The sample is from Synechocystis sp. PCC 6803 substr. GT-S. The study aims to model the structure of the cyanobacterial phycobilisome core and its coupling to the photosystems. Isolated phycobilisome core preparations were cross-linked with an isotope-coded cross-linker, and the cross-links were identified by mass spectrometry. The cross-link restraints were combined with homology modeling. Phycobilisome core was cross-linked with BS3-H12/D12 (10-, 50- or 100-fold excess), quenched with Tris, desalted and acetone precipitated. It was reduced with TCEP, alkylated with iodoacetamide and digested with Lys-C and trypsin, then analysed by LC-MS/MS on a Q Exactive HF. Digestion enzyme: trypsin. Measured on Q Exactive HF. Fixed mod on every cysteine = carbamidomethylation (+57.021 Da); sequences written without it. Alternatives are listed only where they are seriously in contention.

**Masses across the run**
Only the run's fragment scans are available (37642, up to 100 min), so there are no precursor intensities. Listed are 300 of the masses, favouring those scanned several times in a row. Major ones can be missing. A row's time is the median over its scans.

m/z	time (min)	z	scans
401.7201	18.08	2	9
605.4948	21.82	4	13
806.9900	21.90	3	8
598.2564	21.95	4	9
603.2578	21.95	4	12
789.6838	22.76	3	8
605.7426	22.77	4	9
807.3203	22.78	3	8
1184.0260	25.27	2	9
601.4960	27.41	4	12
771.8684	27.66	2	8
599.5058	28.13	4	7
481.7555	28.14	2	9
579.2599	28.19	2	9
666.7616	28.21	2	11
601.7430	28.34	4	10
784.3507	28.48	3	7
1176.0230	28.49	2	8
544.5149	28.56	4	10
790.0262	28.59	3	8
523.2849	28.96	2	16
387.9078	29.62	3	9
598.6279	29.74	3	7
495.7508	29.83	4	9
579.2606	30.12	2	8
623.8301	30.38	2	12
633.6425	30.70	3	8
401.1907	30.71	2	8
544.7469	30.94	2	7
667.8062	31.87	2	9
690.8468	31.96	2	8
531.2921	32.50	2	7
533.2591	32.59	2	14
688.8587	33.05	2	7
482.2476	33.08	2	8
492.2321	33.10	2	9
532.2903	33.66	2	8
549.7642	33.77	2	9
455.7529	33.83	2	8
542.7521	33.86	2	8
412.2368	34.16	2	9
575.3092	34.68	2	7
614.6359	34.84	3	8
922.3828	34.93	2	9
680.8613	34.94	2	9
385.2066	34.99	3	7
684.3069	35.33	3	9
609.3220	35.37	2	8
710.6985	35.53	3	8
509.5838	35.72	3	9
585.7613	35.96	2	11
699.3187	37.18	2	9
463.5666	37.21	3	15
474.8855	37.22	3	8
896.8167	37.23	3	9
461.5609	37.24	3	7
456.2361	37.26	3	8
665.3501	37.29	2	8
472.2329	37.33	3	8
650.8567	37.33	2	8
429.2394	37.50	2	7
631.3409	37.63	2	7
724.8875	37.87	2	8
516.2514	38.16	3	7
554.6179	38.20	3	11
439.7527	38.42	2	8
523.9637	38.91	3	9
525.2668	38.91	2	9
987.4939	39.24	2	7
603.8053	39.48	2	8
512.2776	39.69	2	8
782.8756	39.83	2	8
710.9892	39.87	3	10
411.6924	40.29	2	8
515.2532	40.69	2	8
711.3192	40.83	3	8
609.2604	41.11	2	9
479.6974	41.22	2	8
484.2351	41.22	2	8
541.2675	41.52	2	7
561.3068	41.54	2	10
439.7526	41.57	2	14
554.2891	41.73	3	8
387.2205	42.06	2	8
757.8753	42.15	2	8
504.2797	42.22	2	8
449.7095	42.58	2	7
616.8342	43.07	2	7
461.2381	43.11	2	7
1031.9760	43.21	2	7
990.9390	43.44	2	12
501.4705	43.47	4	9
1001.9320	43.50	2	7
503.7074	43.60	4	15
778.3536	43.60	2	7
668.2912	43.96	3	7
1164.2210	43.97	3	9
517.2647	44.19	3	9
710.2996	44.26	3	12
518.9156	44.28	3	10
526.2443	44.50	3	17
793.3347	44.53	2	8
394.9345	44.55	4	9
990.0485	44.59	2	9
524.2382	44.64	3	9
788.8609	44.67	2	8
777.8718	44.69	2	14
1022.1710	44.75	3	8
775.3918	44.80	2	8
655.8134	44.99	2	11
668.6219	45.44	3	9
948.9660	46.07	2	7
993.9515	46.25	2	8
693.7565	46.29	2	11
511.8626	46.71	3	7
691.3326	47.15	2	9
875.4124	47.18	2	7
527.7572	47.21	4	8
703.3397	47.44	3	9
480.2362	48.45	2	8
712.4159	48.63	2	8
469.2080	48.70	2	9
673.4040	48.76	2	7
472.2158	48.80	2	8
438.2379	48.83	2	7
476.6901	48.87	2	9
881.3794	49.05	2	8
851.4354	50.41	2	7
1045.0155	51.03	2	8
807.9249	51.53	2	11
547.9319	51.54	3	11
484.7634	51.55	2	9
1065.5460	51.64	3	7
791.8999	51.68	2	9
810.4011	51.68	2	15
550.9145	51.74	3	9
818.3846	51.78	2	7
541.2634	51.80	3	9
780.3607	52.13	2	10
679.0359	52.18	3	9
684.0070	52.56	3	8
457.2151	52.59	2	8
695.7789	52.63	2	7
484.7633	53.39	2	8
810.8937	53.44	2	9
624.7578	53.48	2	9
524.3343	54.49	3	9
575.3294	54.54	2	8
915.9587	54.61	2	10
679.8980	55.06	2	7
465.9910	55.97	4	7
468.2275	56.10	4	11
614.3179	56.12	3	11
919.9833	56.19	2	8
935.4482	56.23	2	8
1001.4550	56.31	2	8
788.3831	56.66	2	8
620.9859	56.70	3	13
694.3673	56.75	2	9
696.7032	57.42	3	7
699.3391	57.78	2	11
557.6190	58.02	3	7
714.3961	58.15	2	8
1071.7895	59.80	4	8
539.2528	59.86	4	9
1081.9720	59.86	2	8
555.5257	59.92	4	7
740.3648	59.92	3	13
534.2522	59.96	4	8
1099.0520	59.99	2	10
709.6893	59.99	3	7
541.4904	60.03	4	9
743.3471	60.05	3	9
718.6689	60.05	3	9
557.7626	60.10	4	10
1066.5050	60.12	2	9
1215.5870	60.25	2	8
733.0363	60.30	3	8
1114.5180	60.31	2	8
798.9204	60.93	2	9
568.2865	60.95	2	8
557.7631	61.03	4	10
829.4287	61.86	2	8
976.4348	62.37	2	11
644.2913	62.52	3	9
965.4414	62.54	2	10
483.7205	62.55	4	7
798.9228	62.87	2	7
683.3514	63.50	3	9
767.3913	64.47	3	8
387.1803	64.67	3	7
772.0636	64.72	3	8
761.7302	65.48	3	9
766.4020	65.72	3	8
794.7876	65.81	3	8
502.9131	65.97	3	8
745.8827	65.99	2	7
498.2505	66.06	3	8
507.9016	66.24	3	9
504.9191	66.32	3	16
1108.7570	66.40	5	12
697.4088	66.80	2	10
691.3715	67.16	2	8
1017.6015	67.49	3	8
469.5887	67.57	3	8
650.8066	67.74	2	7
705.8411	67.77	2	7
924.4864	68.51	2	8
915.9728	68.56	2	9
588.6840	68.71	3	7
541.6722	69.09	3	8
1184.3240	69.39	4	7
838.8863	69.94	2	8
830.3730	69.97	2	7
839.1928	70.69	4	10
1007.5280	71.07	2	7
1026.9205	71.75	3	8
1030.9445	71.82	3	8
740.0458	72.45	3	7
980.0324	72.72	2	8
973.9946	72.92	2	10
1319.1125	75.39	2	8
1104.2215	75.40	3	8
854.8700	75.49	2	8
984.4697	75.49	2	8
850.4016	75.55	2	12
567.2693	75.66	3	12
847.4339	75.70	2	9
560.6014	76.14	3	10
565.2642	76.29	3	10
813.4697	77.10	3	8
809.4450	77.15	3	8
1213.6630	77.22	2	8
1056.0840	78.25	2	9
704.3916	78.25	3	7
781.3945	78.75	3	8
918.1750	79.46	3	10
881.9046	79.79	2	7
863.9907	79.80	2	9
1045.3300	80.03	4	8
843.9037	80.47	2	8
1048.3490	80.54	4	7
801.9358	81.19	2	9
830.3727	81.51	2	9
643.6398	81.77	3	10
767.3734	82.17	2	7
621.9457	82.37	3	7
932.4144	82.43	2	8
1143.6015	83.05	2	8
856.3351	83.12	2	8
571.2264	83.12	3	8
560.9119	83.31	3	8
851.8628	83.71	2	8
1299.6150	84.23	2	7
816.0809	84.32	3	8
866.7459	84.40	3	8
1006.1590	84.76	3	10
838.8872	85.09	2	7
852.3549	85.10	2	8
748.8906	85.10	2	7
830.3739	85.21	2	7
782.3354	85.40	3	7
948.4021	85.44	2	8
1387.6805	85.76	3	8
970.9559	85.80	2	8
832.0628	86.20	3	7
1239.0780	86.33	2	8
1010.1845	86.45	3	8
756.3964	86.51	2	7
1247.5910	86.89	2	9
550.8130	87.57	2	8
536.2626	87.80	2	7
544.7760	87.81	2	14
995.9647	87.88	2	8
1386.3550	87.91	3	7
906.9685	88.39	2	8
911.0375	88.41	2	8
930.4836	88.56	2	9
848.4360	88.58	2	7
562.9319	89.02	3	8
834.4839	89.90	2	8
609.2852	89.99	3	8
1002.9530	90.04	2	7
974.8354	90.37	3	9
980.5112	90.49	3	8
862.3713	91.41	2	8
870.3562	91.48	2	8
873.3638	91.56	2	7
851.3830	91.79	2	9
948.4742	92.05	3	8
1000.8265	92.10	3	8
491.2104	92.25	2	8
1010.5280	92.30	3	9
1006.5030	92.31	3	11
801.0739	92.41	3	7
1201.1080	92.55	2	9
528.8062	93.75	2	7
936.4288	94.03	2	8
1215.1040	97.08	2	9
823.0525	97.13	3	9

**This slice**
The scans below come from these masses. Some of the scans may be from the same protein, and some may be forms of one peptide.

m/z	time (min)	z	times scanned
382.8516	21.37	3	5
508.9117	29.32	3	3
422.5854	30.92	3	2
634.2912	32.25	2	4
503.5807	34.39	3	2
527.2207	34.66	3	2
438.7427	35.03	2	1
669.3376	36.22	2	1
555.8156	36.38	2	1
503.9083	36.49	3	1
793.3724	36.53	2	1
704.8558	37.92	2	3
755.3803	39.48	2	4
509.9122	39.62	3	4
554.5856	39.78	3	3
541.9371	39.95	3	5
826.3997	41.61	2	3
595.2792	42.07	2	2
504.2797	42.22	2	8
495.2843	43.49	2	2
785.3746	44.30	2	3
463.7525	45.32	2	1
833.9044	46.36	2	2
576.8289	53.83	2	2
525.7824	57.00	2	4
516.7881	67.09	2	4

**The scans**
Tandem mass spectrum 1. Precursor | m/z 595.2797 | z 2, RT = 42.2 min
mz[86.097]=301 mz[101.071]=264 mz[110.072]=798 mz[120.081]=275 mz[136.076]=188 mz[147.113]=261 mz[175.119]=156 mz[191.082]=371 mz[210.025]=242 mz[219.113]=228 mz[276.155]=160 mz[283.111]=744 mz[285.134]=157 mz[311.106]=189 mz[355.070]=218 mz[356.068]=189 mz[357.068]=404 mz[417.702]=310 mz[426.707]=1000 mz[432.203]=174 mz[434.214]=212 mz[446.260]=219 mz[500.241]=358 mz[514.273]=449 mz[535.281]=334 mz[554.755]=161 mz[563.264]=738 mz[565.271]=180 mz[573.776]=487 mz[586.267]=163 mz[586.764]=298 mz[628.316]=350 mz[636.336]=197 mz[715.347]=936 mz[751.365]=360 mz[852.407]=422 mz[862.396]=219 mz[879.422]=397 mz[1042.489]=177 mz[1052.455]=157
Peak labels:
- 426.71: y7(2+)
- 715.35: y6
- 110.07: immonium H
- 514.27: y4
- 852.41: y7
- 191.08: b1
- 500.24: y8(2+)
- 628.32: y5
- 417.70: y7-H2O(2+)
- 586.76: precursor-NH3(2+)
- 120.08: immonium F
- 101.07: immonium Q
- 586.27: precursor-H2O(2+)
- 285.13: internal FH
- 175.12: y1
Shortlist:
1. [+43.0058]-FFHSNPQNR (prob. 90%)

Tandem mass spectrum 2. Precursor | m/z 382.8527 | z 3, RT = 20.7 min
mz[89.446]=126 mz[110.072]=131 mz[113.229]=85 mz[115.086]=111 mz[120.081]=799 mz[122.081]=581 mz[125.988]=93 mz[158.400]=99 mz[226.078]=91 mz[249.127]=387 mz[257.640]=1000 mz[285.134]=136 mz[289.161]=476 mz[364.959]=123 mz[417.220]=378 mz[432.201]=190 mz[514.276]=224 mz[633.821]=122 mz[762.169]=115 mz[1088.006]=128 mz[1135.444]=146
Peak labels:
- 257.64: y4(2+)
- 120.08: immonium F
- 289.16: y2
- 249.13: y4-NH3(2+)
- 417.22: y3
- 514.28: y4
- 432.20: b3
- 285.13: internal FH
- 110.07: immonium H
Shortlist:
1. FFHSNPQNR (prob. 99%)

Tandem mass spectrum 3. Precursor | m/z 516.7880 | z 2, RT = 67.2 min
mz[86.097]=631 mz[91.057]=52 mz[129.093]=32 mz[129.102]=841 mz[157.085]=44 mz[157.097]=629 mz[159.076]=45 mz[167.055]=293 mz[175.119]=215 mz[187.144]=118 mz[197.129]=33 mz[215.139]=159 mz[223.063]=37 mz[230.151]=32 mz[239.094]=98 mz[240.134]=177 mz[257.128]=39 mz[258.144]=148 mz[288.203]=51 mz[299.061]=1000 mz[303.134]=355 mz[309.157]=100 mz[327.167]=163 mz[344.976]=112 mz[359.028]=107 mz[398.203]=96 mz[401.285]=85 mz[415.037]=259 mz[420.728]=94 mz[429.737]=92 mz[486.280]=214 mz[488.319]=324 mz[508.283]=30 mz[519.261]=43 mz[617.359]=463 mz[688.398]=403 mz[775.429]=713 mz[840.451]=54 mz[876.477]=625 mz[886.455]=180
Peak labels:
- 129.10: a1
- 775.43: y7
- 86.10: immonium L/I
- 157.10: b1
- 876.48: y8
- 617.36: y5
- 688.40: y6
- 488.32: y4
- 175.12: y1
- 240.13: b2-H2O
- 327.17: b3-H2O
- 258.14: b2
- 398.20: b4-H2O
- 429.74: y8-H2O(2+)
- 401.29: y3
- 840.45: b8-H2O
- 288.20: y2
- 159.08: internal SA
- 230.15: a2
Shortlist:
1. [+43.0058]-LTSAESLLR (prob. 90%)

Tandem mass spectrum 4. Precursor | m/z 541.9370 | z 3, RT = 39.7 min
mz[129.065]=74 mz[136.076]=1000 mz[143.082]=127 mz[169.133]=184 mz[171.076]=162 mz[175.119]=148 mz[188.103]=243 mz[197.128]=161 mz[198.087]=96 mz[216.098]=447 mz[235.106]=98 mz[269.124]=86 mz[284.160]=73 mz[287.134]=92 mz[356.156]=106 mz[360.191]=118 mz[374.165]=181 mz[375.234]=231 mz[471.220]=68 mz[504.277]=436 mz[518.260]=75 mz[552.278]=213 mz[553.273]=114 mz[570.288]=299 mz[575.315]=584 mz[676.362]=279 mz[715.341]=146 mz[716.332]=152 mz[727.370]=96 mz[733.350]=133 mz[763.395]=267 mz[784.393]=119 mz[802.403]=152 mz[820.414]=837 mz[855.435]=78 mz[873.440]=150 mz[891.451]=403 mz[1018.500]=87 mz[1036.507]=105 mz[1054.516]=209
Peak labels:
- 136.08: immonium Y
- 820.41: y8
- 575.32: y5
- 216.10: b2
- 504.28: y4
- 891.45: y9
- 570.29: b6
- 676.36: y6
- 763.40: y7
- 188.10: a2
- 375.23: y3
- 552.28: b6-H2O
- 1054.52: y10
- 169.13: internal PV-CO
- 374.17: b4
- 197.13: internal PV
- 802.40: y8-H2O
- 873.44: y9-H2O
- 175.12: y1
- 715.34: b7-H2O
- 733.35: b7
- 360.19: internal PVY
- 356.16: b4-H2O
- 1036.51: y10-H2O
- 235.11: internal YA
- 198.09: b2-H2O
- 287.13: b3
- 269.12: b3-H2O
- 129.07: internal AG
- 284.16: internal SPV
- 471.22: b5
Shortlist:
1. NTASPVYAGSTAESLR (prob. 99%)

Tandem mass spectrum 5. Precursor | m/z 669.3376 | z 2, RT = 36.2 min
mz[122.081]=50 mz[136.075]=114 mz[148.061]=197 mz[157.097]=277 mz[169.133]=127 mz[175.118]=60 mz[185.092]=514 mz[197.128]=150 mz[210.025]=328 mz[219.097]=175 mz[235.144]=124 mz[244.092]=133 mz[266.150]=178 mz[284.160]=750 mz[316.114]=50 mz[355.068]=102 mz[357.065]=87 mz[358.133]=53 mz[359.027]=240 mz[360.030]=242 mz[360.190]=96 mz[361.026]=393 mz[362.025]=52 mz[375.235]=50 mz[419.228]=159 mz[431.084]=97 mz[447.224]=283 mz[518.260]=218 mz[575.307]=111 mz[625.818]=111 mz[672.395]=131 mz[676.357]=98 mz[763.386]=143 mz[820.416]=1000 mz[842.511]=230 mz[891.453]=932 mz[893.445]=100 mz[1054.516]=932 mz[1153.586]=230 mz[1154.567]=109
Compared with scan 4, this peptide measures about 286.13 Da lighter. The peaks in common include scan 4's y1, y3, y5, y6, y7, y8, y9 and y10. Moved by the same mass: scan 4's b5 to 185.09 (b2 here), b6 to 284.16 (b3 here), b7 to 447.22 (b4 here).
Peak labels:
- 820.42: y8
- 891.45: y9
- 1054.52: y10
- 284.16: b3
- 185.09: b2
- 447.22: b4
- 157.10: a2
- 1153.59: y11
- 518.26: b5
- 266.15: b3-H2O
- 419.23: a4
- 197.13: internal PV
- 763.39: y7
- 169.13: internal PV-CO
- 136.08: immonium Y
- 625.82: y12(2+)
- 575.31: y5
- 676.36: y6
- 360.19: internal PVY
- 175.12: y1
- 375.24: y3
Shortlist:
1. SPVYAGSTAESLR (prob. 99%)

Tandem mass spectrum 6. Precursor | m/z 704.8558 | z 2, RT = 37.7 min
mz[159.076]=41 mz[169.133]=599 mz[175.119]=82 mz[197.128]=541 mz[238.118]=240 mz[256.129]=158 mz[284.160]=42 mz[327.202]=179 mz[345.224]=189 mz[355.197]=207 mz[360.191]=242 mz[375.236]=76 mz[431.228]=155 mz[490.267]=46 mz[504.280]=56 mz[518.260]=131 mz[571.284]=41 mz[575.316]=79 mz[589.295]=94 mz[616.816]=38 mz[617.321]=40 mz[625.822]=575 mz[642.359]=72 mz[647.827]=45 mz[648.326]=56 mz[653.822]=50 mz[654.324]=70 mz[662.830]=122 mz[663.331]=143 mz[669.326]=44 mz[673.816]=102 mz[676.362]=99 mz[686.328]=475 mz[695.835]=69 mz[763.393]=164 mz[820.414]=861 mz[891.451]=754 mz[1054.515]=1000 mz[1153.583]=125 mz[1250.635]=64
Relative to scan 5, this peptide measures about 71.04 Da heavier. Recurring here: that scan's y5, y6, y7, y8, y9, y10, y11 and y12(2+). Moved by the same mass: scan 5's b2 to 256.13 (b3 here), b3 to 355.20 (b4 here), b4 to 518.26 (b5 here), b5 to 589.30 (b6 here).
Peak labels:
- 1054.52: y10
- 820.41: y8
- 891.45: y9
- 169.13: internal PV-CO
- 625.82: y12(2+)
- 197.13: internal PV
- 360.19: internal PVY
- 238.12: b3-H2O
- 355.20: b4
- 327.20: a4
- 763.39: y7
- 256.13: b3
- 431.23: internal PVYA
- 518.26: b5
- 1153.58: y11
- 676.36: y6
- 589.30: b6
- 175.12: y1
- 575.32: y5
- 375.24: y3
- 1250.64: y12
- 504.28: y4
- 490.27: a5
- 284.16: internal SPV
- 571.28: b6-H2O
- 159.08: b2
- 617.32: y12-H2O(2+) M+1
- 616.82: y12-H2O(2+)
Shortlist:
1. ASPVYAGSTAESLR (prob. 99%)

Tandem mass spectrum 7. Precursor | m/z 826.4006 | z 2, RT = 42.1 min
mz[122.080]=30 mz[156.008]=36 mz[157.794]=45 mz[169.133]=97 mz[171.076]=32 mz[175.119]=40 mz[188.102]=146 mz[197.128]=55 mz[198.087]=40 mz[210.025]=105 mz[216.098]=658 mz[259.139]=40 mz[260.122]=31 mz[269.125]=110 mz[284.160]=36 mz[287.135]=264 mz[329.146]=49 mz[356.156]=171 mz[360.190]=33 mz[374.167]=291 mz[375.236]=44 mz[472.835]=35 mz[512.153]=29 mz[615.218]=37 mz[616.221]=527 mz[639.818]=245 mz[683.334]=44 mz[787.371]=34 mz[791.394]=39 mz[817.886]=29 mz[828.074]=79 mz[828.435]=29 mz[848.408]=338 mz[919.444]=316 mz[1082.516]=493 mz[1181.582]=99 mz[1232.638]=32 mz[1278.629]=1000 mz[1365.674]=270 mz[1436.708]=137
Against scan 4, the neutral mass is about 28.00 Da heavier. Recurring here: scan 4's b2, b3, b4, y1 and y3. Shifted by that mass: scan 4's y7 to 791.39, y8 to 848.41, y9 to 919.44, y10 to 1082.52.
Peak labels:
- 1278.63: y12
- 216.10: b2
- 1082.52: y10
- 848.41: y8
- 919.44: y9
- 374.17: b4
- 1365.67: y13
- 287.14: b3
- 639.82: y12(2+)
- 356.16: b4-H2O
- 188.10: a2
- 1436.71: y14
- 269.13: b3-H2O
- 1181.58: y11
- 169.13: internal PV-CO
- 197.13: internal PV
- 683.33: y13(2+)
- 375.24: y3
- 198.09: b2-H2O
- 175.12: y1
- 259.14: a3
- 791.39: y7
- 284.16: internal SPV
- 787.37: b8-NH3
- 360.19: internal PVY
- 260.12: internal TAS
- 817.89: precursor-NH3(2+)
Shortlist:
1. NTASPVYAGS[+27.9949]TAESLR (prob. 60%)
2. NTASPVYAGST[+27.9949]AESLR (prob. 25%)

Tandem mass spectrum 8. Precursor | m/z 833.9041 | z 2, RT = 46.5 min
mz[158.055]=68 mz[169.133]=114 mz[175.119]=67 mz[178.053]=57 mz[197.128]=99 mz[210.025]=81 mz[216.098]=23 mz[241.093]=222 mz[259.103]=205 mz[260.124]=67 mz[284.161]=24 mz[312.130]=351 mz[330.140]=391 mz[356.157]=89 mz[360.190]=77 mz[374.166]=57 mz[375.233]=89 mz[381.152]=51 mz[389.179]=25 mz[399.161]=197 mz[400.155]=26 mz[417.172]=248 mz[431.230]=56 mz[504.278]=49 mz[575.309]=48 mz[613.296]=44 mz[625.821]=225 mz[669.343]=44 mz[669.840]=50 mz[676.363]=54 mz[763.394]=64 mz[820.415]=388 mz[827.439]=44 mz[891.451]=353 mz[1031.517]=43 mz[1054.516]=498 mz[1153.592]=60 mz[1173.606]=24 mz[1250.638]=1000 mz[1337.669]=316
Against scan 4, this peptide measures about 43.00 Da heavier. The peaks in common include that scan's y3, y4, y5, y6, y7, y8, y9 and y10. Shifted by that mass: that scan's b2 to 259.10, b3 to 330.14, b4 to 417.17, b6 to 613.30.
Peak labels:
- 1250.64: y12
- 1054.52: y10
- 330.14: b3
- 820.42: y8
- 891.45: y9
- 312.13: b3-H2O
- 1337.67: y13
- 417.17: b4
- 625.82: y12(2+)
- 241.09: b2-H2O
- 259.10: b2
- 399.16: b4-H2O
- 169.13: internal PV-CO
- 197.13: internal PV
- 375.23: y3
- 360.19: internal PVY
- 158.06: b1
- 175.12: y1
- 260.12: internal TAS
- 763.39: y7
- 1153.59: y11
- 431.23: internal PVYA
- 676.36: y6
- 669.84: y13(2+) M+1
- 504.28: y4
- 575.31: y5
- 613.30: b6
- 669.34: y13(2+)
- 389.18: a4
- 284.16: internal SPV
- 216.10: internal AGS
Shortlist:
1. [+43.0058]-NTASPVYAGSTAESLR (prob. 90%)

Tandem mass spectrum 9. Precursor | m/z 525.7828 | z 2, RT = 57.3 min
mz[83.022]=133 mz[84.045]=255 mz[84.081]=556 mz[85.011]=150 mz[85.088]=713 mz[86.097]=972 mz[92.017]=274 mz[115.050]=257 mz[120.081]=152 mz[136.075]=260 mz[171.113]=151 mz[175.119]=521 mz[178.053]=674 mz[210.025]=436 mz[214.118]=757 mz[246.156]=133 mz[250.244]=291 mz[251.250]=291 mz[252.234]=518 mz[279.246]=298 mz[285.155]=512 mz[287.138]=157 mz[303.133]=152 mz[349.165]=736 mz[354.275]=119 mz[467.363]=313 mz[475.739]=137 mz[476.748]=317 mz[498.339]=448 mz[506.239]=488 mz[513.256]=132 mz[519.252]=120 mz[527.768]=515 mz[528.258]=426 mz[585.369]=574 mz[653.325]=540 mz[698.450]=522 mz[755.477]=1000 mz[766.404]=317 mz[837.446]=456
Peak labels:
- 86.10: immonium L/I
- 214.12: b2
- 653.33: y5
- 175.12: y1
- 285.16: b3
- 837.45: y7
- 766.40: y6
- 136.08: immonium Y
- 115.05: b1
- 84.05: immonium E-H2O
Shortlist:
1. [+43.0058]-AVALSEVYR (prob. 85%)

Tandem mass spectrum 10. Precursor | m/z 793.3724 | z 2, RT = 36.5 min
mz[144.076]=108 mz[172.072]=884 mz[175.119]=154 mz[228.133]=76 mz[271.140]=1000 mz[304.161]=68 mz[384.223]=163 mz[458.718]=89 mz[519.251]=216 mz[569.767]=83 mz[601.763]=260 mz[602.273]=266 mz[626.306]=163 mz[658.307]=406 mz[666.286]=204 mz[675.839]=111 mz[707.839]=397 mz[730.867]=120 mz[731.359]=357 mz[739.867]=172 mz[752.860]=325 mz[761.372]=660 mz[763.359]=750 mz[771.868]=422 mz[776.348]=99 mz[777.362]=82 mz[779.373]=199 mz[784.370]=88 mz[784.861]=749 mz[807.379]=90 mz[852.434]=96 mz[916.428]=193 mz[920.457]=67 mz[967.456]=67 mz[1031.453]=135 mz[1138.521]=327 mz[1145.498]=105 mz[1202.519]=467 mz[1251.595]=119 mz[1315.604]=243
Peak labels:
- 271.14: b2
- 172.07: b1
- 784.86: precursor-NH3(2+)
- 761.37: precursor-CH4SO(2+)
- 1202.52: y10
- 658.31: y11(2+)
- 707.84: y12(2+)
- 1138.52: y10-CH4SO
- 601.76: y10(2+)
- 1315.60: y11
- 519.25: y4
- 666.29: y5
- 779.37: y6
- 916.43: y7
- 384.22: b3
- 626.31: y11-CH4SO(2+)
- 175.12: y1
- 1031.45: y8
- 675.84: y12-CH4SO(2+)
- 144.08: a1
- 1145.50: y9
- 852.43: y7-CH4SO
- 807.38: b7
- 458.72: y7(2+)
- 784.37: precursor-H2O(2+)
- 569.77: y10-CH4SO(2+)
- 304.16: y2
- 967.46: y8-CH4SO
- 920.46: b8
Shortlist:
1. [+43.0058]-QVLGNDHLM[+15.9949]SQER (prob. 90%)

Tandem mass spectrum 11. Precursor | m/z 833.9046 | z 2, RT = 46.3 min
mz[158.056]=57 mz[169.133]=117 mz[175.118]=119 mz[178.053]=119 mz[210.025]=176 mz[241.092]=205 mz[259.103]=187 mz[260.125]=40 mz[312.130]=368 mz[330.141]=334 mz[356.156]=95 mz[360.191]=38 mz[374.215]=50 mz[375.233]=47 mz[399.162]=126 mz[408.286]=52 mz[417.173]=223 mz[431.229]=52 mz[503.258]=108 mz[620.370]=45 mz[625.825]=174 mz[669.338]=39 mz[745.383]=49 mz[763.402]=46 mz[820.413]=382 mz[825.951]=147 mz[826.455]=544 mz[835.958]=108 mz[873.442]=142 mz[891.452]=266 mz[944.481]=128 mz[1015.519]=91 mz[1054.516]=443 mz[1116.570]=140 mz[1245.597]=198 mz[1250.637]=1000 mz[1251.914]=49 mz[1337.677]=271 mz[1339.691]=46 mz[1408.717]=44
The same precursor as scan 8 and at about the same time. Shared peaks include scan 8's y7, y8, y9, y10, y12, y12(2+), y13 and y13(2+).
Peak labels:
- 1250.64: y12
- 1054.52: y10
- 820.41: y8
- 312.13: b3-H2O
- 330.14: b3
- 1337.68: y13
- 891.45: y9
- 417.17: b4
- 241.09: b2-H2O
- 259.10: b2
- 625.83: y12(2+)
- 873.44: y9-H2O
- 399.16: b4-H2O
- 175.12: y1
- 158.06: b1
- 431.23: internal PVYA
- 745.38: y7-H2O
- 375.23: y3
- 763.40: y7
- 1408.72: y14
- 260.13: internal TAS
- 669.34: y13(2+)
- 360.19: internal PVY
Shortlist:
1. [+43.0058]-NTASPVYAGSTAESLR (prob. 90%)

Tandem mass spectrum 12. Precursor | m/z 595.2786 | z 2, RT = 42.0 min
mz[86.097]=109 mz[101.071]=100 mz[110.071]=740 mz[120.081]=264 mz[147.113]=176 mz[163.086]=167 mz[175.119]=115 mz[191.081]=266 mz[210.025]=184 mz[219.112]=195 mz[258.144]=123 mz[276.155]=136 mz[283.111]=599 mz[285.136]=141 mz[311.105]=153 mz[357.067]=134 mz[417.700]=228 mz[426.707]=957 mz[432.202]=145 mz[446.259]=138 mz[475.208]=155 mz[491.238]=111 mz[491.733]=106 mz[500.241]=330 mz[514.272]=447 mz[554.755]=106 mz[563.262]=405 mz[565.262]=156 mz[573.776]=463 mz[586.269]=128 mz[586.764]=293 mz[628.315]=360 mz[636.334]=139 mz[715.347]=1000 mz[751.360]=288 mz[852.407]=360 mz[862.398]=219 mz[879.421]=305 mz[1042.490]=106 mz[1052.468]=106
The same precursor as scan 1 and at about the same time. Shared peaks include scan 1's b1, y1, y4, y5, y6, y7, y7(2+) and y8(2+).
Peak labels:
- 715.35: y6
- 426.71: y7(2+)
- 110.07: immonium H
- 514.27: y4
- 628.32: y5
- 852.41: y7
- 500.24: y8(2+)
- 586.76: precursor-NH3(2+)
- 191.08: b1
- 120.08: immonium F
- 417.70: y7-H2O(2+)
- 163.09: a1
- 475.21: b3
- 285.14: internal FH
- 586.27: precursor-H2O(2+)
- 175.12: y1
- 491.24: y8-H2O(2+)
- 101.07: immonium Q
Shortlist:
1. [+43.0058]-FFHSNPQNR (prob. 85%)

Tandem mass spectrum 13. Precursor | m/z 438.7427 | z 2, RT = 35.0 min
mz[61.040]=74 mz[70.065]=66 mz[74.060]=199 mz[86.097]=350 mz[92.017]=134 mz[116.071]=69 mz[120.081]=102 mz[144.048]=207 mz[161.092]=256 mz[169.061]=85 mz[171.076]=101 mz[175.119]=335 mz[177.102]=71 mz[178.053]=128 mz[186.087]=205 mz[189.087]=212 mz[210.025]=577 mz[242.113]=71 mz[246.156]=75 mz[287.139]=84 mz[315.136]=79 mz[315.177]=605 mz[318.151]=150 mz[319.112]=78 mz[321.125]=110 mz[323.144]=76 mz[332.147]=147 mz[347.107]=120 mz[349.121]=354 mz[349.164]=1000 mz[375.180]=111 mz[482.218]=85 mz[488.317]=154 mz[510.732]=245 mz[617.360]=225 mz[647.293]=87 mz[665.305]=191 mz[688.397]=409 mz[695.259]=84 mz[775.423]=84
Relative to scan 3, the neutral mass is about 156.09 Da lighter. Shared peaks include scan 3's y1, y4, y5, y6 and y7.
Peak labels:
- 688.40: y6
- 86.10: immonium L/I
- 175.12: y1
- 161.09: a2
- 617.36: y5
- 189.09: b2
- 74.06: a1
- 488.32: y4
- 171.08: b2-H2O
- 775.42: y7
- 242.11: b3-H2O
Shortlist:
1. TSAESLLR (prob. 99%)

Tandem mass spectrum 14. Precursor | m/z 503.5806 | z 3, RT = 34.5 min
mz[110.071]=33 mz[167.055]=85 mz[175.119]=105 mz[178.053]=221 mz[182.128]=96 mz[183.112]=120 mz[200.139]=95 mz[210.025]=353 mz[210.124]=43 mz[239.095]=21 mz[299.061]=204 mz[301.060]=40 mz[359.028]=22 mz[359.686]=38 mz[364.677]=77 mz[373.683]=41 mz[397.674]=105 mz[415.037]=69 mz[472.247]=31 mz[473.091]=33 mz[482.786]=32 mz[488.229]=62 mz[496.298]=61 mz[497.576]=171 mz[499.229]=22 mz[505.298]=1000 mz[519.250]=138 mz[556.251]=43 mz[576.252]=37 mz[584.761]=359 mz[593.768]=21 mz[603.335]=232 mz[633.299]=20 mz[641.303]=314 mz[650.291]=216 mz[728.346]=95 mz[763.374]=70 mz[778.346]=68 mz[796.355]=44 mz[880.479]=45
Peak labels:
- 584.76: y10(2+)
- 641.30: y11(2+)
- 650.29: y5
- 497.58: precursor-H2O(3+)
- 519.25: y4
- 175.12: y1
- 728.35: b7-H2O
- 200.14: a2
- 364.68: b7-H2O(2+)
- 763.37: y6
- 210.12: b2-H2O
- 556.25: y9(2+)
- 373.68: b7(2+)
- 576.25: y10-NH3(2+)
- 110.07: immonium H
- 499.23: y8(2+)
Shortlist:
1. QVLGND[-18.0106]HLMSQER (prob. 90%)

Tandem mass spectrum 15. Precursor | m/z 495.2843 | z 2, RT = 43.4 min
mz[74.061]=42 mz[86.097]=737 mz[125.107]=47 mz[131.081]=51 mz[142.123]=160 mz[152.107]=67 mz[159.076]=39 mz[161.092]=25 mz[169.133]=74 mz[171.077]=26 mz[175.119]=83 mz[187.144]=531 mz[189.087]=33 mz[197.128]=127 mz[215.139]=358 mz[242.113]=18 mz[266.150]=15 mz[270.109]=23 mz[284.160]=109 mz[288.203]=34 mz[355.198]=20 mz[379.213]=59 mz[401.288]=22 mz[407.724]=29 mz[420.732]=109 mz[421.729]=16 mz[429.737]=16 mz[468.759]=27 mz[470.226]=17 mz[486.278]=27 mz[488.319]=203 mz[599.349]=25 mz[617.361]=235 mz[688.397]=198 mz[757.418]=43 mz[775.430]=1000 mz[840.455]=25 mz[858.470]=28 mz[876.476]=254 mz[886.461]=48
Compared with scan 3, this peptide measures about 43.01 Da lighter. Recurring here: that scan's y1, y2, y3, y4, y5, y6, y7 and y8. Moved by the same mass: that scan's b2 to 215.14.
Peak labels:
- 775.43: y7
- 86.10: immonium L/I
- 187.14: a2
- 215.14: b2
- 876.48: y8
- 617.36: y5
- 488.32: y4
- 688.40: y6
- 197.13: b2-H2O
- 284.16: b3-H2O
- 175.12: y1
- 379.21: y7-H2O(2+)
- 131.08: internal SA-CO
- 757.42: y7-H2O
- 74.06: immonium T
- 159.08: internal SA
- 288.20: y2
- 189.09: internal TS
- 858.47: y8-H2O
- 486.28: precursor-H2O(2+)
- 171.08: internal TS-H2O
- 161.09: internal TS-CO
- 599.35: y5-H2O
- 401.29: y3
- 355.20: b4-H2O
- 429.74: y8-H2O(2+)
Shortlist:
1. LTSAESLLR (prob. 99%)

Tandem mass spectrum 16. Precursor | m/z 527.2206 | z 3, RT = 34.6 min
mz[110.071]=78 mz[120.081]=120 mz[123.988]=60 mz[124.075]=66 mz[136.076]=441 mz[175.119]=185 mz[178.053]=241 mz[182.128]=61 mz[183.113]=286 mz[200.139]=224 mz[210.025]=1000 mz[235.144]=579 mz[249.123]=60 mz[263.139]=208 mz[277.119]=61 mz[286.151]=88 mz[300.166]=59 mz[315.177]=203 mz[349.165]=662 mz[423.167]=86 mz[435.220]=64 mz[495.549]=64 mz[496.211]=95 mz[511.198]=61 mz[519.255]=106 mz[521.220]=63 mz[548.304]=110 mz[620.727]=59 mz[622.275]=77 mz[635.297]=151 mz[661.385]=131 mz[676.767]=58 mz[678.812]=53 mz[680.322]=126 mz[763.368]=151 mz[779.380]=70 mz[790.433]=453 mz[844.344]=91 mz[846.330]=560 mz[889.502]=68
Peak labels:
- 200.14: a2
- 175.12: y1
- 763.37: y6
- 519.26: y4
- 286.15: y2-H2O
- 110.07: immonium H
- 521.22: precursor-H2O(3+)
- 676.77: y11(2+)
Shortlist:
1. QVLGNDHLMSQER, carrying an iron(III) ion in place of three protons (+52.911 Da) at an undetermined site (prob. 40%)

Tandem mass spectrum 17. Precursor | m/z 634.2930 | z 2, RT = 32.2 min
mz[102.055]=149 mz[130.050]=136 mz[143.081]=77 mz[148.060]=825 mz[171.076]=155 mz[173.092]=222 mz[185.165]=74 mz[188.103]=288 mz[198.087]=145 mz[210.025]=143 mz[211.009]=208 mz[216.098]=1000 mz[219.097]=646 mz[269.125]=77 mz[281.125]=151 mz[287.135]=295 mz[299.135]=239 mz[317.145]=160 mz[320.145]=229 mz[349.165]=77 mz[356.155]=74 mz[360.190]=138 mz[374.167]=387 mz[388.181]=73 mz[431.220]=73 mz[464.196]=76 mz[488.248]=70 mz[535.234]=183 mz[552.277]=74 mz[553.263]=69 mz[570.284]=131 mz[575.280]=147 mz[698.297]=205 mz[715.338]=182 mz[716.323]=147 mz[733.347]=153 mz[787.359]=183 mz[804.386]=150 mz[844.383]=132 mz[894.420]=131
Relative to scan 4, the neutral mass is about 356.22 Da lighter. The peaks in common include that scan's b2, b3, b4, b6 and b7. Moved by the same mass: that scan's y4 to 148.06 (y1 here), y5 to 219.10 (y2 here), y6 to 320.15 (y3 here), y8 to 464.20 (y5 here), y9 to 535.23 (y6 here).
Peak labels:
- 216.10: b2
- 148.06: y1
- 219.10: y2
- 374.17: b4
- 287.14: b3
- 188.10: a2
- 320.15: y3
- 173.09: internal TA
- 698.30: y7
- 535.23: y6
- 787.36: b8-NH3
- 715.34: b7-H2O
- 317.15: internal AGST
- 733.35: b7
- 804.39: b8
- 102.06: immonium E
- 716.32: b7-NH3
- 575.28: internal PVYAGS
- 198.09: b2-H2O
- 360.19: internal PVY
- 130.05: y1-H2O
- 844.38: b9-NH3
- 894.42: y9
- 570.28: b6
- 269.13: b3-H2O
- 464.20: y5
- 552.28: b6-H2O
- 356.16: b4-H2O
- 488.25: internal PVYAG
- 553.26: b6-NH3
Shortlist:
1. NTASPVYAGSTAE (prob. 99%)

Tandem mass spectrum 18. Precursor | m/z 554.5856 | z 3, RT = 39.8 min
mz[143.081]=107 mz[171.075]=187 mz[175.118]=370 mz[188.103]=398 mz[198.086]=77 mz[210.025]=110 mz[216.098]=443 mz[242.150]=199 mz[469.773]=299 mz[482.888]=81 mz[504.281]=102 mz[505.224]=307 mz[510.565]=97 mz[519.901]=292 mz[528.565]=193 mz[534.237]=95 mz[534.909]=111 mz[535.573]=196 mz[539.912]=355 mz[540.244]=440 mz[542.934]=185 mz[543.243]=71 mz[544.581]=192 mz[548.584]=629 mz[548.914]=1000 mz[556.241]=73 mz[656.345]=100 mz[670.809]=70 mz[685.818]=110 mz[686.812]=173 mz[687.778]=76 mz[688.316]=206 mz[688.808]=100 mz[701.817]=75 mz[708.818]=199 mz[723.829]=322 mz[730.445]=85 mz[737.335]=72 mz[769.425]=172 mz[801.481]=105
Peak labels: nothing assigned
Shortlist: unassigned

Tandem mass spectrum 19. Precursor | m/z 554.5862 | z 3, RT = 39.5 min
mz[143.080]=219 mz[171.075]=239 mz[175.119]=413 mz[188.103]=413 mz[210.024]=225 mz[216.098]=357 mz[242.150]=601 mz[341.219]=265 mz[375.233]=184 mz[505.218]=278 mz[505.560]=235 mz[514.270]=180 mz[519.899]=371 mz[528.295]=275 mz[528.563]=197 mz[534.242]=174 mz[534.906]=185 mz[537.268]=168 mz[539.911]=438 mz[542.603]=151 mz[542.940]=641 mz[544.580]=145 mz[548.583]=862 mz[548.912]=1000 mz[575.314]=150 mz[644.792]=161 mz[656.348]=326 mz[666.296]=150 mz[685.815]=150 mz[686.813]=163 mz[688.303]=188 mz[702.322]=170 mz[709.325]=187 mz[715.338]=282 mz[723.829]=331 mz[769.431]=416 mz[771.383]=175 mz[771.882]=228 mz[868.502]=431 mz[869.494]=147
Peak labels:
- 548.91: precursor-NH3(3+)
- 548.58: precursor-H2O(3+)
- 188.10: a2
- 175.12: y1
- 216.10: b2
- 723.83: y14(2+)
- 715.34: b7-H2O
- 688.30: y13(2+)
- 375.23: y3
- 644.79: y12(2+)
Shortlist:
1. NTASPVYAGSTAESLR with a calcium ion in place of two protons (+37.947 Da); the site is not settled (prob. 40%)

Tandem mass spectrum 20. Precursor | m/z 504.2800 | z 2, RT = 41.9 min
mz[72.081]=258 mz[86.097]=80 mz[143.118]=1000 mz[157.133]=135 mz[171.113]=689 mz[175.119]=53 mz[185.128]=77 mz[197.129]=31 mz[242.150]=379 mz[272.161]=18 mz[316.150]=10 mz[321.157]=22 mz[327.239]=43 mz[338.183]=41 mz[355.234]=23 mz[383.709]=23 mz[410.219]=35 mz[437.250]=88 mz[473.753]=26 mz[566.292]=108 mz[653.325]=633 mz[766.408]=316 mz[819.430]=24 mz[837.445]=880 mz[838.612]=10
Against scan 9, this peptide measures about 43.01 Da lighter. The peaks in common include scan 9's y1, y5, y6 and y7. Moved by the same mass: scan 9's b2 to 171.11, b3 to 242.15.
Peak labels:
- 143.12: a2
- 837.45: y7
- 171.11: b2
- 653.33: y5
- 242.15: b3
- 766.41: y6
- 72.08: immonium V
- 157.13: internal AL-CO
- 566.29: y4
- 437.25: y3
- 86.10: immonium L/I
- 185.13: internal AL
- 175.12: y1
- 327.24: a4
- 338.18: y2
- 410.22: y7-H2O(2+)
- 819.43: y7-H2O
- 383.71: y6(2+)
- 355.23: b4
- 321.16: y2-NH3
- 272.16: internal ALS
- 316.15: internal SEV
Shortlist:
1. AVALSEVYR (prob. 99%)

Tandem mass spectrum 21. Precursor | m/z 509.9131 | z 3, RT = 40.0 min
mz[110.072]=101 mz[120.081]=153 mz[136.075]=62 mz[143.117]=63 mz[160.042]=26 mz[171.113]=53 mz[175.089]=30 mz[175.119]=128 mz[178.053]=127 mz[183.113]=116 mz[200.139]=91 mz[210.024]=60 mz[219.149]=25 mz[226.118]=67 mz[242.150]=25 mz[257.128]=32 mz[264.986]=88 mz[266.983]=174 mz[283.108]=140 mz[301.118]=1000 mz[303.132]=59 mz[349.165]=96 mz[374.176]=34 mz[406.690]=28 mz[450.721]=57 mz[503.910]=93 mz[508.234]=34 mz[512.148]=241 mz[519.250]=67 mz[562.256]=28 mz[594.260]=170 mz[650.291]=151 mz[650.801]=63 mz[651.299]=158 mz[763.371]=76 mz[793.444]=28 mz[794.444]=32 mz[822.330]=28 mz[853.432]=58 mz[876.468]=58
Compared with scan 14, the neutral mass is about 19.00 Da heavier. The peaks in common include that scan's y1, y4, y5 and y6. Moved by the same mass, divided by the ion's charge: scan 14's y10(2+) to 594.26, y11(2+) to 650.80.
Peak labels:
- 594.26: y10(2+)
- 650.29: y5
- 175.12: y1
- 110.07: immonium H
- 503.91: precursor-H2O(3+)
- 200.14: a2
- 763.37: y6
- 519.25: y4
- 650.80: y11(2+)
- 450.72: y7(2+)
- 508.23: y8(2+)
- 374.18: b7-H2O(2+)
Shortlist:
1. QVLGN[+0.9840]DHLMSQER (prob. 95%)

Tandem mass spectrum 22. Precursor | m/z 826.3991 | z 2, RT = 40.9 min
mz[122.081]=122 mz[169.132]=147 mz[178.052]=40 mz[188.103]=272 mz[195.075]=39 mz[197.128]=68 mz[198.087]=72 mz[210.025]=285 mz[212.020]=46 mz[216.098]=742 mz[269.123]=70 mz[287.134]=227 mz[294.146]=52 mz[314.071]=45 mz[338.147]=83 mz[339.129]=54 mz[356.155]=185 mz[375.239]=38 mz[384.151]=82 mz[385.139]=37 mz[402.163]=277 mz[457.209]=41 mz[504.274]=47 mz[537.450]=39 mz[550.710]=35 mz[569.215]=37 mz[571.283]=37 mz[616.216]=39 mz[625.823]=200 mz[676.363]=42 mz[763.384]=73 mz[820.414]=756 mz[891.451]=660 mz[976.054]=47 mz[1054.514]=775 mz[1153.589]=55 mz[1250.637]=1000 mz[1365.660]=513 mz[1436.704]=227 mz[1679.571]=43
Compared with scan 4, this peptide measures about 27.99 Da heavier. The peaks in common include that scan's b3, y3, y4, y6, y7, y8, y9 and y10. Moved by the same mass: scan 4's b4 to 402.16.
Peak labels:
- 1250.64: y12
- 1054.51: y10
- 820.41: y8
- 216.10: b2
- 891.45: y9
- 1365.66: y13
- 402.16: b4
- 188.10: a2
- 287.13: b3
- 1436.70: y14
- 625.82: y12(2+)
- 169.13: internal PV-CO
- 384.15: b4-H2O
- 763.38: y7
- 198.09: b2-H2O
- 269.12: b3-H2O
- 197.13: internal PV
- 1153.59: y11
- 504.27: y4
- 676.36: y6
- 375.24: y3
- 385.14: b4-NH3
Shortlist:
1. NTAS[+27.9949]PVYAGSTAESLR (prob. 90%)

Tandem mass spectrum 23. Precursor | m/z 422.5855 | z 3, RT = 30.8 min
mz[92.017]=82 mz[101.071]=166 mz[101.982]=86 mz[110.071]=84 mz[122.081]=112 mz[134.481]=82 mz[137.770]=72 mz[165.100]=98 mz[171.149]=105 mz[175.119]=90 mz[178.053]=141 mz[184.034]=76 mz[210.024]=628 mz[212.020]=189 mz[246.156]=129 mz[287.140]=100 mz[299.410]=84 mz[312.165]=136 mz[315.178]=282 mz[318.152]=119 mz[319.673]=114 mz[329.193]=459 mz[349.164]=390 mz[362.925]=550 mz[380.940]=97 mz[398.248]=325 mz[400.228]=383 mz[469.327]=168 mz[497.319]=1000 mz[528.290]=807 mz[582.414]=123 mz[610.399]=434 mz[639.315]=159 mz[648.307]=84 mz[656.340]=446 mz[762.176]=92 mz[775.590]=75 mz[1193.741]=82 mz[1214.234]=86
Peak labels:
- 497.32: b4
- 528.29: y6
- 329.19: y3
- 656.34: y7
- 610.40: b5
- 400.23: y4
- 398.25: b3
- 469.33: a4
- 101.07: immonium Q
- 639.32: y7-NH3
- 312.17: y3-NH3
- 165.10: y3(2+)
- 175.12: y1
Shortlist:
1. RLQVIQGAAPGR (prob. 99%)

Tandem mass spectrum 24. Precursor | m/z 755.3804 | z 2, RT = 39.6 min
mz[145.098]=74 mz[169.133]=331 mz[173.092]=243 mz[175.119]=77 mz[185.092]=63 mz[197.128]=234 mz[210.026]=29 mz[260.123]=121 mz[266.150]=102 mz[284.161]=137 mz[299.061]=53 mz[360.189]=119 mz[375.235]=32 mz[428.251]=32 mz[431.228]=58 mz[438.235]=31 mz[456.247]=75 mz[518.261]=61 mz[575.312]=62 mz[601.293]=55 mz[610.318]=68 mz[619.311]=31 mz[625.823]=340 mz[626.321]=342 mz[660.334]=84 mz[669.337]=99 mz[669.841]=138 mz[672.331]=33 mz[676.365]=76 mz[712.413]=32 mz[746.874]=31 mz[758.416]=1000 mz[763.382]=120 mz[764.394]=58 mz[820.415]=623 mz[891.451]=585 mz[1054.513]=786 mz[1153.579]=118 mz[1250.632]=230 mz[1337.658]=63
Compared with scan 6, the neutral mass is about 101.05 Da heavier. Recurring here: that scan's y6, y7, y8, y9, y10, y11, y12 and y12(2+). Moved by the same mass: scan 6's b2 to 260.12 (b3 here), b4 to 456.25 (b5 here), b5 to 619.31 (b6 here).
Peak labels:
- 1054.51: y10
- 820.42: y8
- 891.45: y9
- 626.32: y12(2+) M+1
- 625.82: y12(2+)
- 169.13: internal PV-CO
- 173.09: b2
- 197.13: internal PV
- 1250.63: y12
- 669.84: y13(2+) M+1
- 284.16: internal SPV
- 260.12: b3
- 763.38: y7
- 360.19: internal PVY
- 1153.58: y11
- 266.15: internal SPV-H2O
- 669.34: y13(2+)
- 660.33: y13-H2O(2+)
- 175.12: y1
- 676.37: y6
- 456.25: b5
- 145.10: a2
- 185.09: internal SP
- 1337.66: y13
- 575.31: y5
- 431.23: internal PVYA
- 601.29: b6-H2O
- 672.33: b7-H2O
- 428.25: a5
- 375.24: y3
- 619.31: b6
- 746.87: precursor-NH3(2+)
- 438.24: b5-H2O
Shortlist:
1. TASPVYAGSTAESLR (prob. 99%)

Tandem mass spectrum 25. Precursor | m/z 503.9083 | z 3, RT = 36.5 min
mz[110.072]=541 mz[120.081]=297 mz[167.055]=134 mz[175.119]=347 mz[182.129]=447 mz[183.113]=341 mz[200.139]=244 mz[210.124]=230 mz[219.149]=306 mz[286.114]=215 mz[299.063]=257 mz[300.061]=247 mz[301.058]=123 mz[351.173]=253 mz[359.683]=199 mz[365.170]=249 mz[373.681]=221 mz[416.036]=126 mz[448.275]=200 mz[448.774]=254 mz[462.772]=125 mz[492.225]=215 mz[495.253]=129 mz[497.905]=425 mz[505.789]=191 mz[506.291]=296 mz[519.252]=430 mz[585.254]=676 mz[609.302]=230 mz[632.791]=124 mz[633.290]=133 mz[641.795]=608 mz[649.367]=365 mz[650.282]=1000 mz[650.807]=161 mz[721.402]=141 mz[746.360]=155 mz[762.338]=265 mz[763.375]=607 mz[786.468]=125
Against scan 14, the neutral mass is about 0.98 Da heavier. Shared peaks include that scan's y1, y4, y5 and y6.
Peak labels:
- 650.28: y5
- 585.25: y10-NH3(2+)
- 641.80: y11-NH3(2+)
- 763.38: y6
- 110.07: immonium H
- 519.25: y4
- 497.91: precursor-H2O(3+)
- 175.12: y1
- 183.11: a2
- 365.17: b7-H2O(2+)
- 373.68: y6-NH3(2+)
- 746.36: y6-NH3
- 495.25: b5
Shortlist:
1. [-17.0265]-QVLGNDHLMSQER (prob. 90%)

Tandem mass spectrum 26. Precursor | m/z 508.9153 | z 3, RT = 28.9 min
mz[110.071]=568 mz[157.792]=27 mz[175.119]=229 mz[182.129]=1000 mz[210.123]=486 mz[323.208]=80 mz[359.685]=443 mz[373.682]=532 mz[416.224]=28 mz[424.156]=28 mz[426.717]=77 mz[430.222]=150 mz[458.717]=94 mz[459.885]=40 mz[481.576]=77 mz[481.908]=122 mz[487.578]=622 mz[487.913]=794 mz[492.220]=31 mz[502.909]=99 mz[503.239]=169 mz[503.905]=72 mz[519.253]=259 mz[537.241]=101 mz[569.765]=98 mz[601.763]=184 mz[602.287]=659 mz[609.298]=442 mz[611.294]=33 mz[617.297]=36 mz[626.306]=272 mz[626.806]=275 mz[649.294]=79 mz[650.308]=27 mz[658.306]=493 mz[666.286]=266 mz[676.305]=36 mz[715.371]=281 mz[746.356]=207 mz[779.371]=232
Peak labels: nothing assigned
Shortlist: unassigned

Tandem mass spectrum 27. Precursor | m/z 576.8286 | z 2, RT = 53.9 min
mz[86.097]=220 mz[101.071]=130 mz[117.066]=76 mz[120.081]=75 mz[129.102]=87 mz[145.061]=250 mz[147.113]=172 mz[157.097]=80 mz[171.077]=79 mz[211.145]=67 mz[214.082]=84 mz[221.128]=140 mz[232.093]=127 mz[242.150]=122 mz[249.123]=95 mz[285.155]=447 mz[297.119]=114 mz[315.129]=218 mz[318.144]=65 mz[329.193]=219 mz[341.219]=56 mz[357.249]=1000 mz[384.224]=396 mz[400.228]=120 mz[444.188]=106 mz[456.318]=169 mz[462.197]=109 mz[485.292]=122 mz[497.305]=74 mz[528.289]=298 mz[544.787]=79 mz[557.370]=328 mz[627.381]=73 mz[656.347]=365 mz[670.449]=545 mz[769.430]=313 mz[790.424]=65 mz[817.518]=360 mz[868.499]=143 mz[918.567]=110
Compared with scan 23, the neutral mass is about 113.09 Da lighter. Shared peaks include scan 23's y3, y4, y6 and y7. Moved by the same mass: scan 23's b3 to 285.16 (b2 here), b4 to 384.22 (b3 here), b5 to 497.31 (b4 here).
Peak labels:
- 285.16: b2
- 384.22: b3
- 656.35: y7
- 769.43: y8
- 528.29: y6
- 86.10: immonium L/I
- 329.19: y3
- 868.50: y9
- 101.07: immonium Q
- 400.23: y4
- 129.10: a1
- 157.10: b1
- 497.31: b4
- 341.22: internal QVI
Shortlist:
1. [+43.0058]-LQVIQGAAPGR (prob. 90%)

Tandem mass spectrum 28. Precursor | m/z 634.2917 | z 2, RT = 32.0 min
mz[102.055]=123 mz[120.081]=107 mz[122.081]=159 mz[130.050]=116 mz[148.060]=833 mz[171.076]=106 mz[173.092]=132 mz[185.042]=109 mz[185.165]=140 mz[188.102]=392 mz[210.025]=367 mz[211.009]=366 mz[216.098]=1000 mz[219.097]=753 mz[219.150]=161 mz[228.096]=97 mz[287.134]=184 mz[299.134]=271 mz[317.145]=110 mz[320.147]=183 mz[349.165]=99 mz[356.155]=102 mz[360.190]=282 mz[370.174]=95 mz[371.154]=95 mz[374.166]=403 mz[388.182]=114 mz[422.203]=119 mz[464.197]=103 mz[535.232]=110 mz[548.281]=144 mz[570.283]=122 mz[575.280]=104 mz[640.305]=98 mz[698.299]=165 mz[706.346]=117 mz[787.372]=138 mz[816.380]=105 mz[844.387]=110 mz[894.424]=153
The same precursor as scan 17 and at about the same time. Recurring here: scan 17's b6, y1, y2, y3, y5, y6, y7 and y9.
Peak labels:
- 216.10: b2
- 148.06: y1
- 219.10: y2
- 374.17: b4
- 188.10: a2
- 360.19: internal PVY
- 287.13: b3
- 320.15: y3
- 698.30: y7
- 894.42: y9
- 787.37: b8-NH3
- 173.09: internal TA
- 102.06: immonium E
- 570.28: b6
- 130.05: y1-H2O
- 317.15: internal AGST
- 535.23: y6
- 844.39: b9-NH3
- 575.28: internal PVYAGS
- 464.20: y5
- 356.16: b4-H2O
Shortlist:
1. NTASPVYAGSTAE (prob. 99%)

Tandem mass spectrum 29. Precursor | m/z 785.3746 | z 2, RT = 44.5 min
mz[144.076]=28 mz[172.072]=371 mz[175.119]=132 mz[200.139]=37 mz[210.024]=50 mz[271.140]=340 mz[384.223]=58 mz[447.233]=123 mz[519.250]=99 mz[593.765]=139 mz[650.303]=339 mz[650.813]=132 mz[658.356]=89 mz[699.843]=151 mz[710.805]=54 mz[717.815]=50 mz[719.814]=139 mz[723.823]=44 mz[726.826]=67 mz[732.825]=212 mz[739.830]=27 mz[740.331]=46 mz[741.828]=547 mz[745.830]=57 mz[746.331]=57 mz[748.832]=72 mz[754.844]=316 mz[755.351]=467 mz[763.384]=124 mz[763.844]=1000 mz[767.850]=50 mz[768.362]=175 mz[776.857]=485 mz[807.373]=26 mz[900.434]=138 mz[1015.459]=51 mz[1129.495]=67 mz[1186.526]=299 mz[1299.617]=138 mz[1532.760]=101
Relative to scan 10, this peptide measures about 16.00 Da lighter. Recurring here: scan 10's b1, b2, b3, b7, y1 and y4. Shifted by that mass: that scan's y5 to 650.30, y6 to 763.38, y7 to 900.43, y8 to 1015.46, y9 to 1129.50.
Peak labels:
- 776.86: precursor-NH3(2+)
- 172.07: b1
- 271.14: b2
- 650.30: y5
- 1186.53: y10
- 699.84: y12(2+)
- 593.77: y10(2+)
- 900.43: y7
- 1299.62: y11
- 175.12: y1
- 763.38: y6
- 519.25: y4
- 1129.50: y9
- 384.22: b3
- 1015.46: y8
- 144.08: a1
- 807.37: b7
Shortlist:
1. [+43.0058]-QVLGNDHLMSQER (prob. 90%)

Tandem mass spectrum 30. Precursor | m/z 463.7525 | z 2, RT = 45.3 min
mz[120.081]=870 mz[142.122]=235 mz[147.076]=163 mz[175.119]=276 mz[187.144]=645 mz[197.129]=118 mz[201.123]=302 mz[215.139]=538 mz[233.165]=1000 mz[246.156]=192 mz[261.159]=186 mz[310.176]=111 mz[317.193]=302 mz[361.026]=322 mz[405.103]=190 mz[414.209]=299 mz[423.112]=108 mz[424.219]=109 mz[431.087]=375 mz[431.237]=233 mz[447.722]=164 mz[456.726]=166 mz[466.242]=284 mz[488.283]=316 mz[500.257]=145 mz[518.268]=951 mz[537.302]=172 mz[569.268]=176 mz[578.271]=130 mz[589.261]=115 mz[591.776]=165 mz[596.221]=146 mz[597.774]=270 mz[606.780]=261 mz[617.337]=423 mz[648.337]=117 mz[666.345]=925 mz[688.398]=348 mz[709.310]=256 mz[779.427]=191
Peak labels:
- 233.17: a2
- 666.35: y5
- 120.08: immonium F
- 779.43: y6
- 261.16: b2
- 537.30: y4
- 648.34: y5-H2O
- 310.18: y2
- 424.22: y3
Shortlist:
1. FIELNYK (prob. 99%)

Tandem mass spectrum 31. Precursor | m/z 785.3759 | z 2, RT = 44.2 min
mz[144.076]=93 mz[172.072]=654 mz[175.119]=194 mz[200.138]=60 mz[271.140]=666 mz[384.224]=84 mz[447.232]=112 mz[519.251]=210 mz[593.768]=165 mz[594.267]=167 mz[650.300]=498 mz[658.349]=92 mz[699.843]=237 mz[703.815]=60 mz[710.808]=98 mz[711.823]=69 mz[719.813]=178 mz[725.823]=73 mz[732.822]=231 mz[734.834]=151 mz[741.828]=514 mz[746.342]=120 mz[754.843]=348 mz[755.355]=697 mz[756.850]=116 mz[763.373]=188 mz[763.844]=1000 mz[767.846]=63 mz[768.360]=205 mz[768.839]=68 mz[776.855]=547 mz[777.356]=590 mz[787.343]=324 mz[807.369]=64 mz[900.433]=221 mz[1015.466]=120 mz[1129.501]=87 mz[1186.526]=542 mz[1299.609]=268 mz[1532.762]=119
The same precursor as scan 29 and at about the same time. Shared peaks include scan 29's y6, y7, y8, y9, y10, y10(2+), y11 and y12(2+).
Peak labels:
- 271.14: b2
- 172.07: b1
- 777.36: precursor-NH3(2+) M+1
- 776.86: precursor-NH3(2+)
- 1186.53: y10
- 1299.61: y11
- 699.84: y12(2+)
- 900.43: y7
- 519.25: y4
- 175.12: y1
- 763.37: y6
- 594.27: y10(2+) M+1
- 593.77: y10(2+)
- 746.34: y6-NH3
- 1015.47: y8
- 144.08: a1
- 1129.50: y9
- 384.22: b3
- 807.37: b7
Shortlist:
1. [+43.0058]-QVLGNDHLMSQER (prob. 90%)

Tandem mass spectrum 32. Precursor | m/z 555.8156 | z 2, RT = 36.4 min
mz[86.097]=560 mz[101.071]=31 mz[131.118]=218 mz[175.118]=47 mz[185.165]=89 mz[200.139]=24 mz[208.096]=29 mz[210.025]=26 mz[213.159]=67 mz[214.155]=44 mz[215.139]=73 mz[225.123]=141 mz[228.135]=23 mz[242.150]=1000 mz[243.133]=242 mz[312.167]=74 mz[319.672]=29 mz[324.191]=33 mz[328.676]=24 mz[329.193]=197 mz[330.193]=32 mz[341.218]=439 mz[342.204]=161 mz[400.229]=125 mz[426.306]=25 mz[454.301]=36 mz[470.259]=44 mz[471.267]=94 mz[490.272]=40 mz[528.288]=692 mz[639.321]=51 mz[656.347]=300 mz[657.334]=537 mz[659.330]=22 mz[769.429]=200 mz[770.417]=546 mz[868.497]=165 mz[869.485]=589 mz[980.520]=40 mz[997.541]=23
Compared with scan 27, the neutral mass is about 42.03 Da lighter. The peaks in common include scan 27's y3, y4 and y6.
Peak labels:
- 242.15: b2
- 528.29: y6
- 869.49: y9
- 86.10: immonium L/I
- 770.42: y8
- 657.33: y7
- 341.22: b3
- 243.13: internal IQ[+0.9840]
- 329.19: y3
- 342.20: internal VIQ[+0.9840]
- 225.12: b2-NH3
- 400.23: y4
- 471.27: y5
- 185.17: internal VI-CO
- 312.17: y3-NH3
- 215.14: internal IQ[+0.9840]-CO
- 213.16: internal VI
- 175.12: y1
- 470.26: internal QVIQ[+0.9840]
- 214.16: a2
- 980.52: y10-NH3
- 454.30: b4
- 324.19: b3-NH3
- 101.07: immonium Q
- 426.31: a4
- 200.14: internal QV-CO
- 228.14: internal QV
- 997.54: y10
Shortlist:
1. LQVIQ[+0.9840]GAAPGR (prob. 99%)

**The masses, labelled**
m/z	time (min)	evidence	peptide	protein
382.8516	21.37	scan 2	FFHSNPQNR	cpcC2
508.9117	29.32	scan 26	unassigned	-
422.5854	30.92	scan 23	RLQVIQGAAPGR	cpcC2
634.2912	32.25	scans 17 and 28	NTASPVYAGSTAE	cpcC2
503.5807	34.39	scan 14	QVLGND[-18.0106]HLMSQER	cpcC2
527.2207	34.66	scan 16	QVLGNDHLMSQER plus an iron(III) ion in place of three protons (+52.911 Da), site not determined (only a guess)	cpcC2, if the peptide is right
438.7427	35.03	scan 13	TSAESLLR	cpcC2
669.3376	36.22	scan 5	SPVYAGSTAESLR	cpcC2
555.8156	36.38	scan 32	LQVIQ[+0.9840]GAAPGR	cpcC2
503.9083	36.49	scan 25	[-17.0265]-QVLGNDHLMSQER	cpcC2
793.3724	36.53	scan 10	[+43.0058]-QVLGNDHLM[+15.9949]SQER	cpcC2
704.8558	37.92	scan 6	ASPVYAGSTAESLR	cpcC2
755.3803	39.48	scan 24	TASPVYAGSTAESLR	cpcC2
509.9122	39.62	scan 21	QVLGN[+0.9840]DHLMSQER	cpcC2
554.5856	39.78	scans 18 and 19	NTASPVYAGSTAESLR + a calcium ion in place of two protons (+37.947 Da) (site open) (only a guess)	cpcC2, if the peptide is right
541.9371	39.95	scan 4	NTASPVYAGSTAESLR	cpcC2
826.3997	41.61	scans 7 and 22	NTAS[+27.9949]PVYAGSTAESLR	cpcC2
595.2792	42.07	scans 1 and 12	[+43.0058]-FFHSNPQNR	cpcC2
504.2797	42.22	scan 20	AVALSEVYR	cpcC2
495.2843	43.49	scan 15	LTSAESLLR	cpcC2
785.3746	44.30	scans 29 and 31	[+43.0058]-QVLGNDHLMSQER	cpcC2
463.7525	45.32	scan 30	FIELNYK	cpcC2
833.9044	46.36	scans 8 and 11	[+43.0058]-NTASPVYAGSTAESLR	cpcC2
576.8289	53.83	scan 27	[+43.0058]-LQVIQGAAPGR	cpcC2
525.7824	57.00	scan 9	[+43.0058]-AVALSEVYR	cpcC2
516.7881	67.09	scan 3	[+43.0058]-LTSAESLLR	cpcC2

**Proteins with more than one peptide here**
- Scans 1, 2, 3, 4, 5, 6, 7, 8, 9, 10, 11, 12, 13, 14, 15, 17, 20, 21, 22, 23, 24, 25, 27, 28, 29, 30, 31 and 32: 13 peptides of Phycobilisome 32.1 kDa linker polypeptide, phycocyanin-associated, rod 2 (cpcC2, P73204). These scans cover residues 42-63, 75-83, 86-101, 197-212 and 224-235 of its 273 residues. Scans 16 and 19 may belong here too.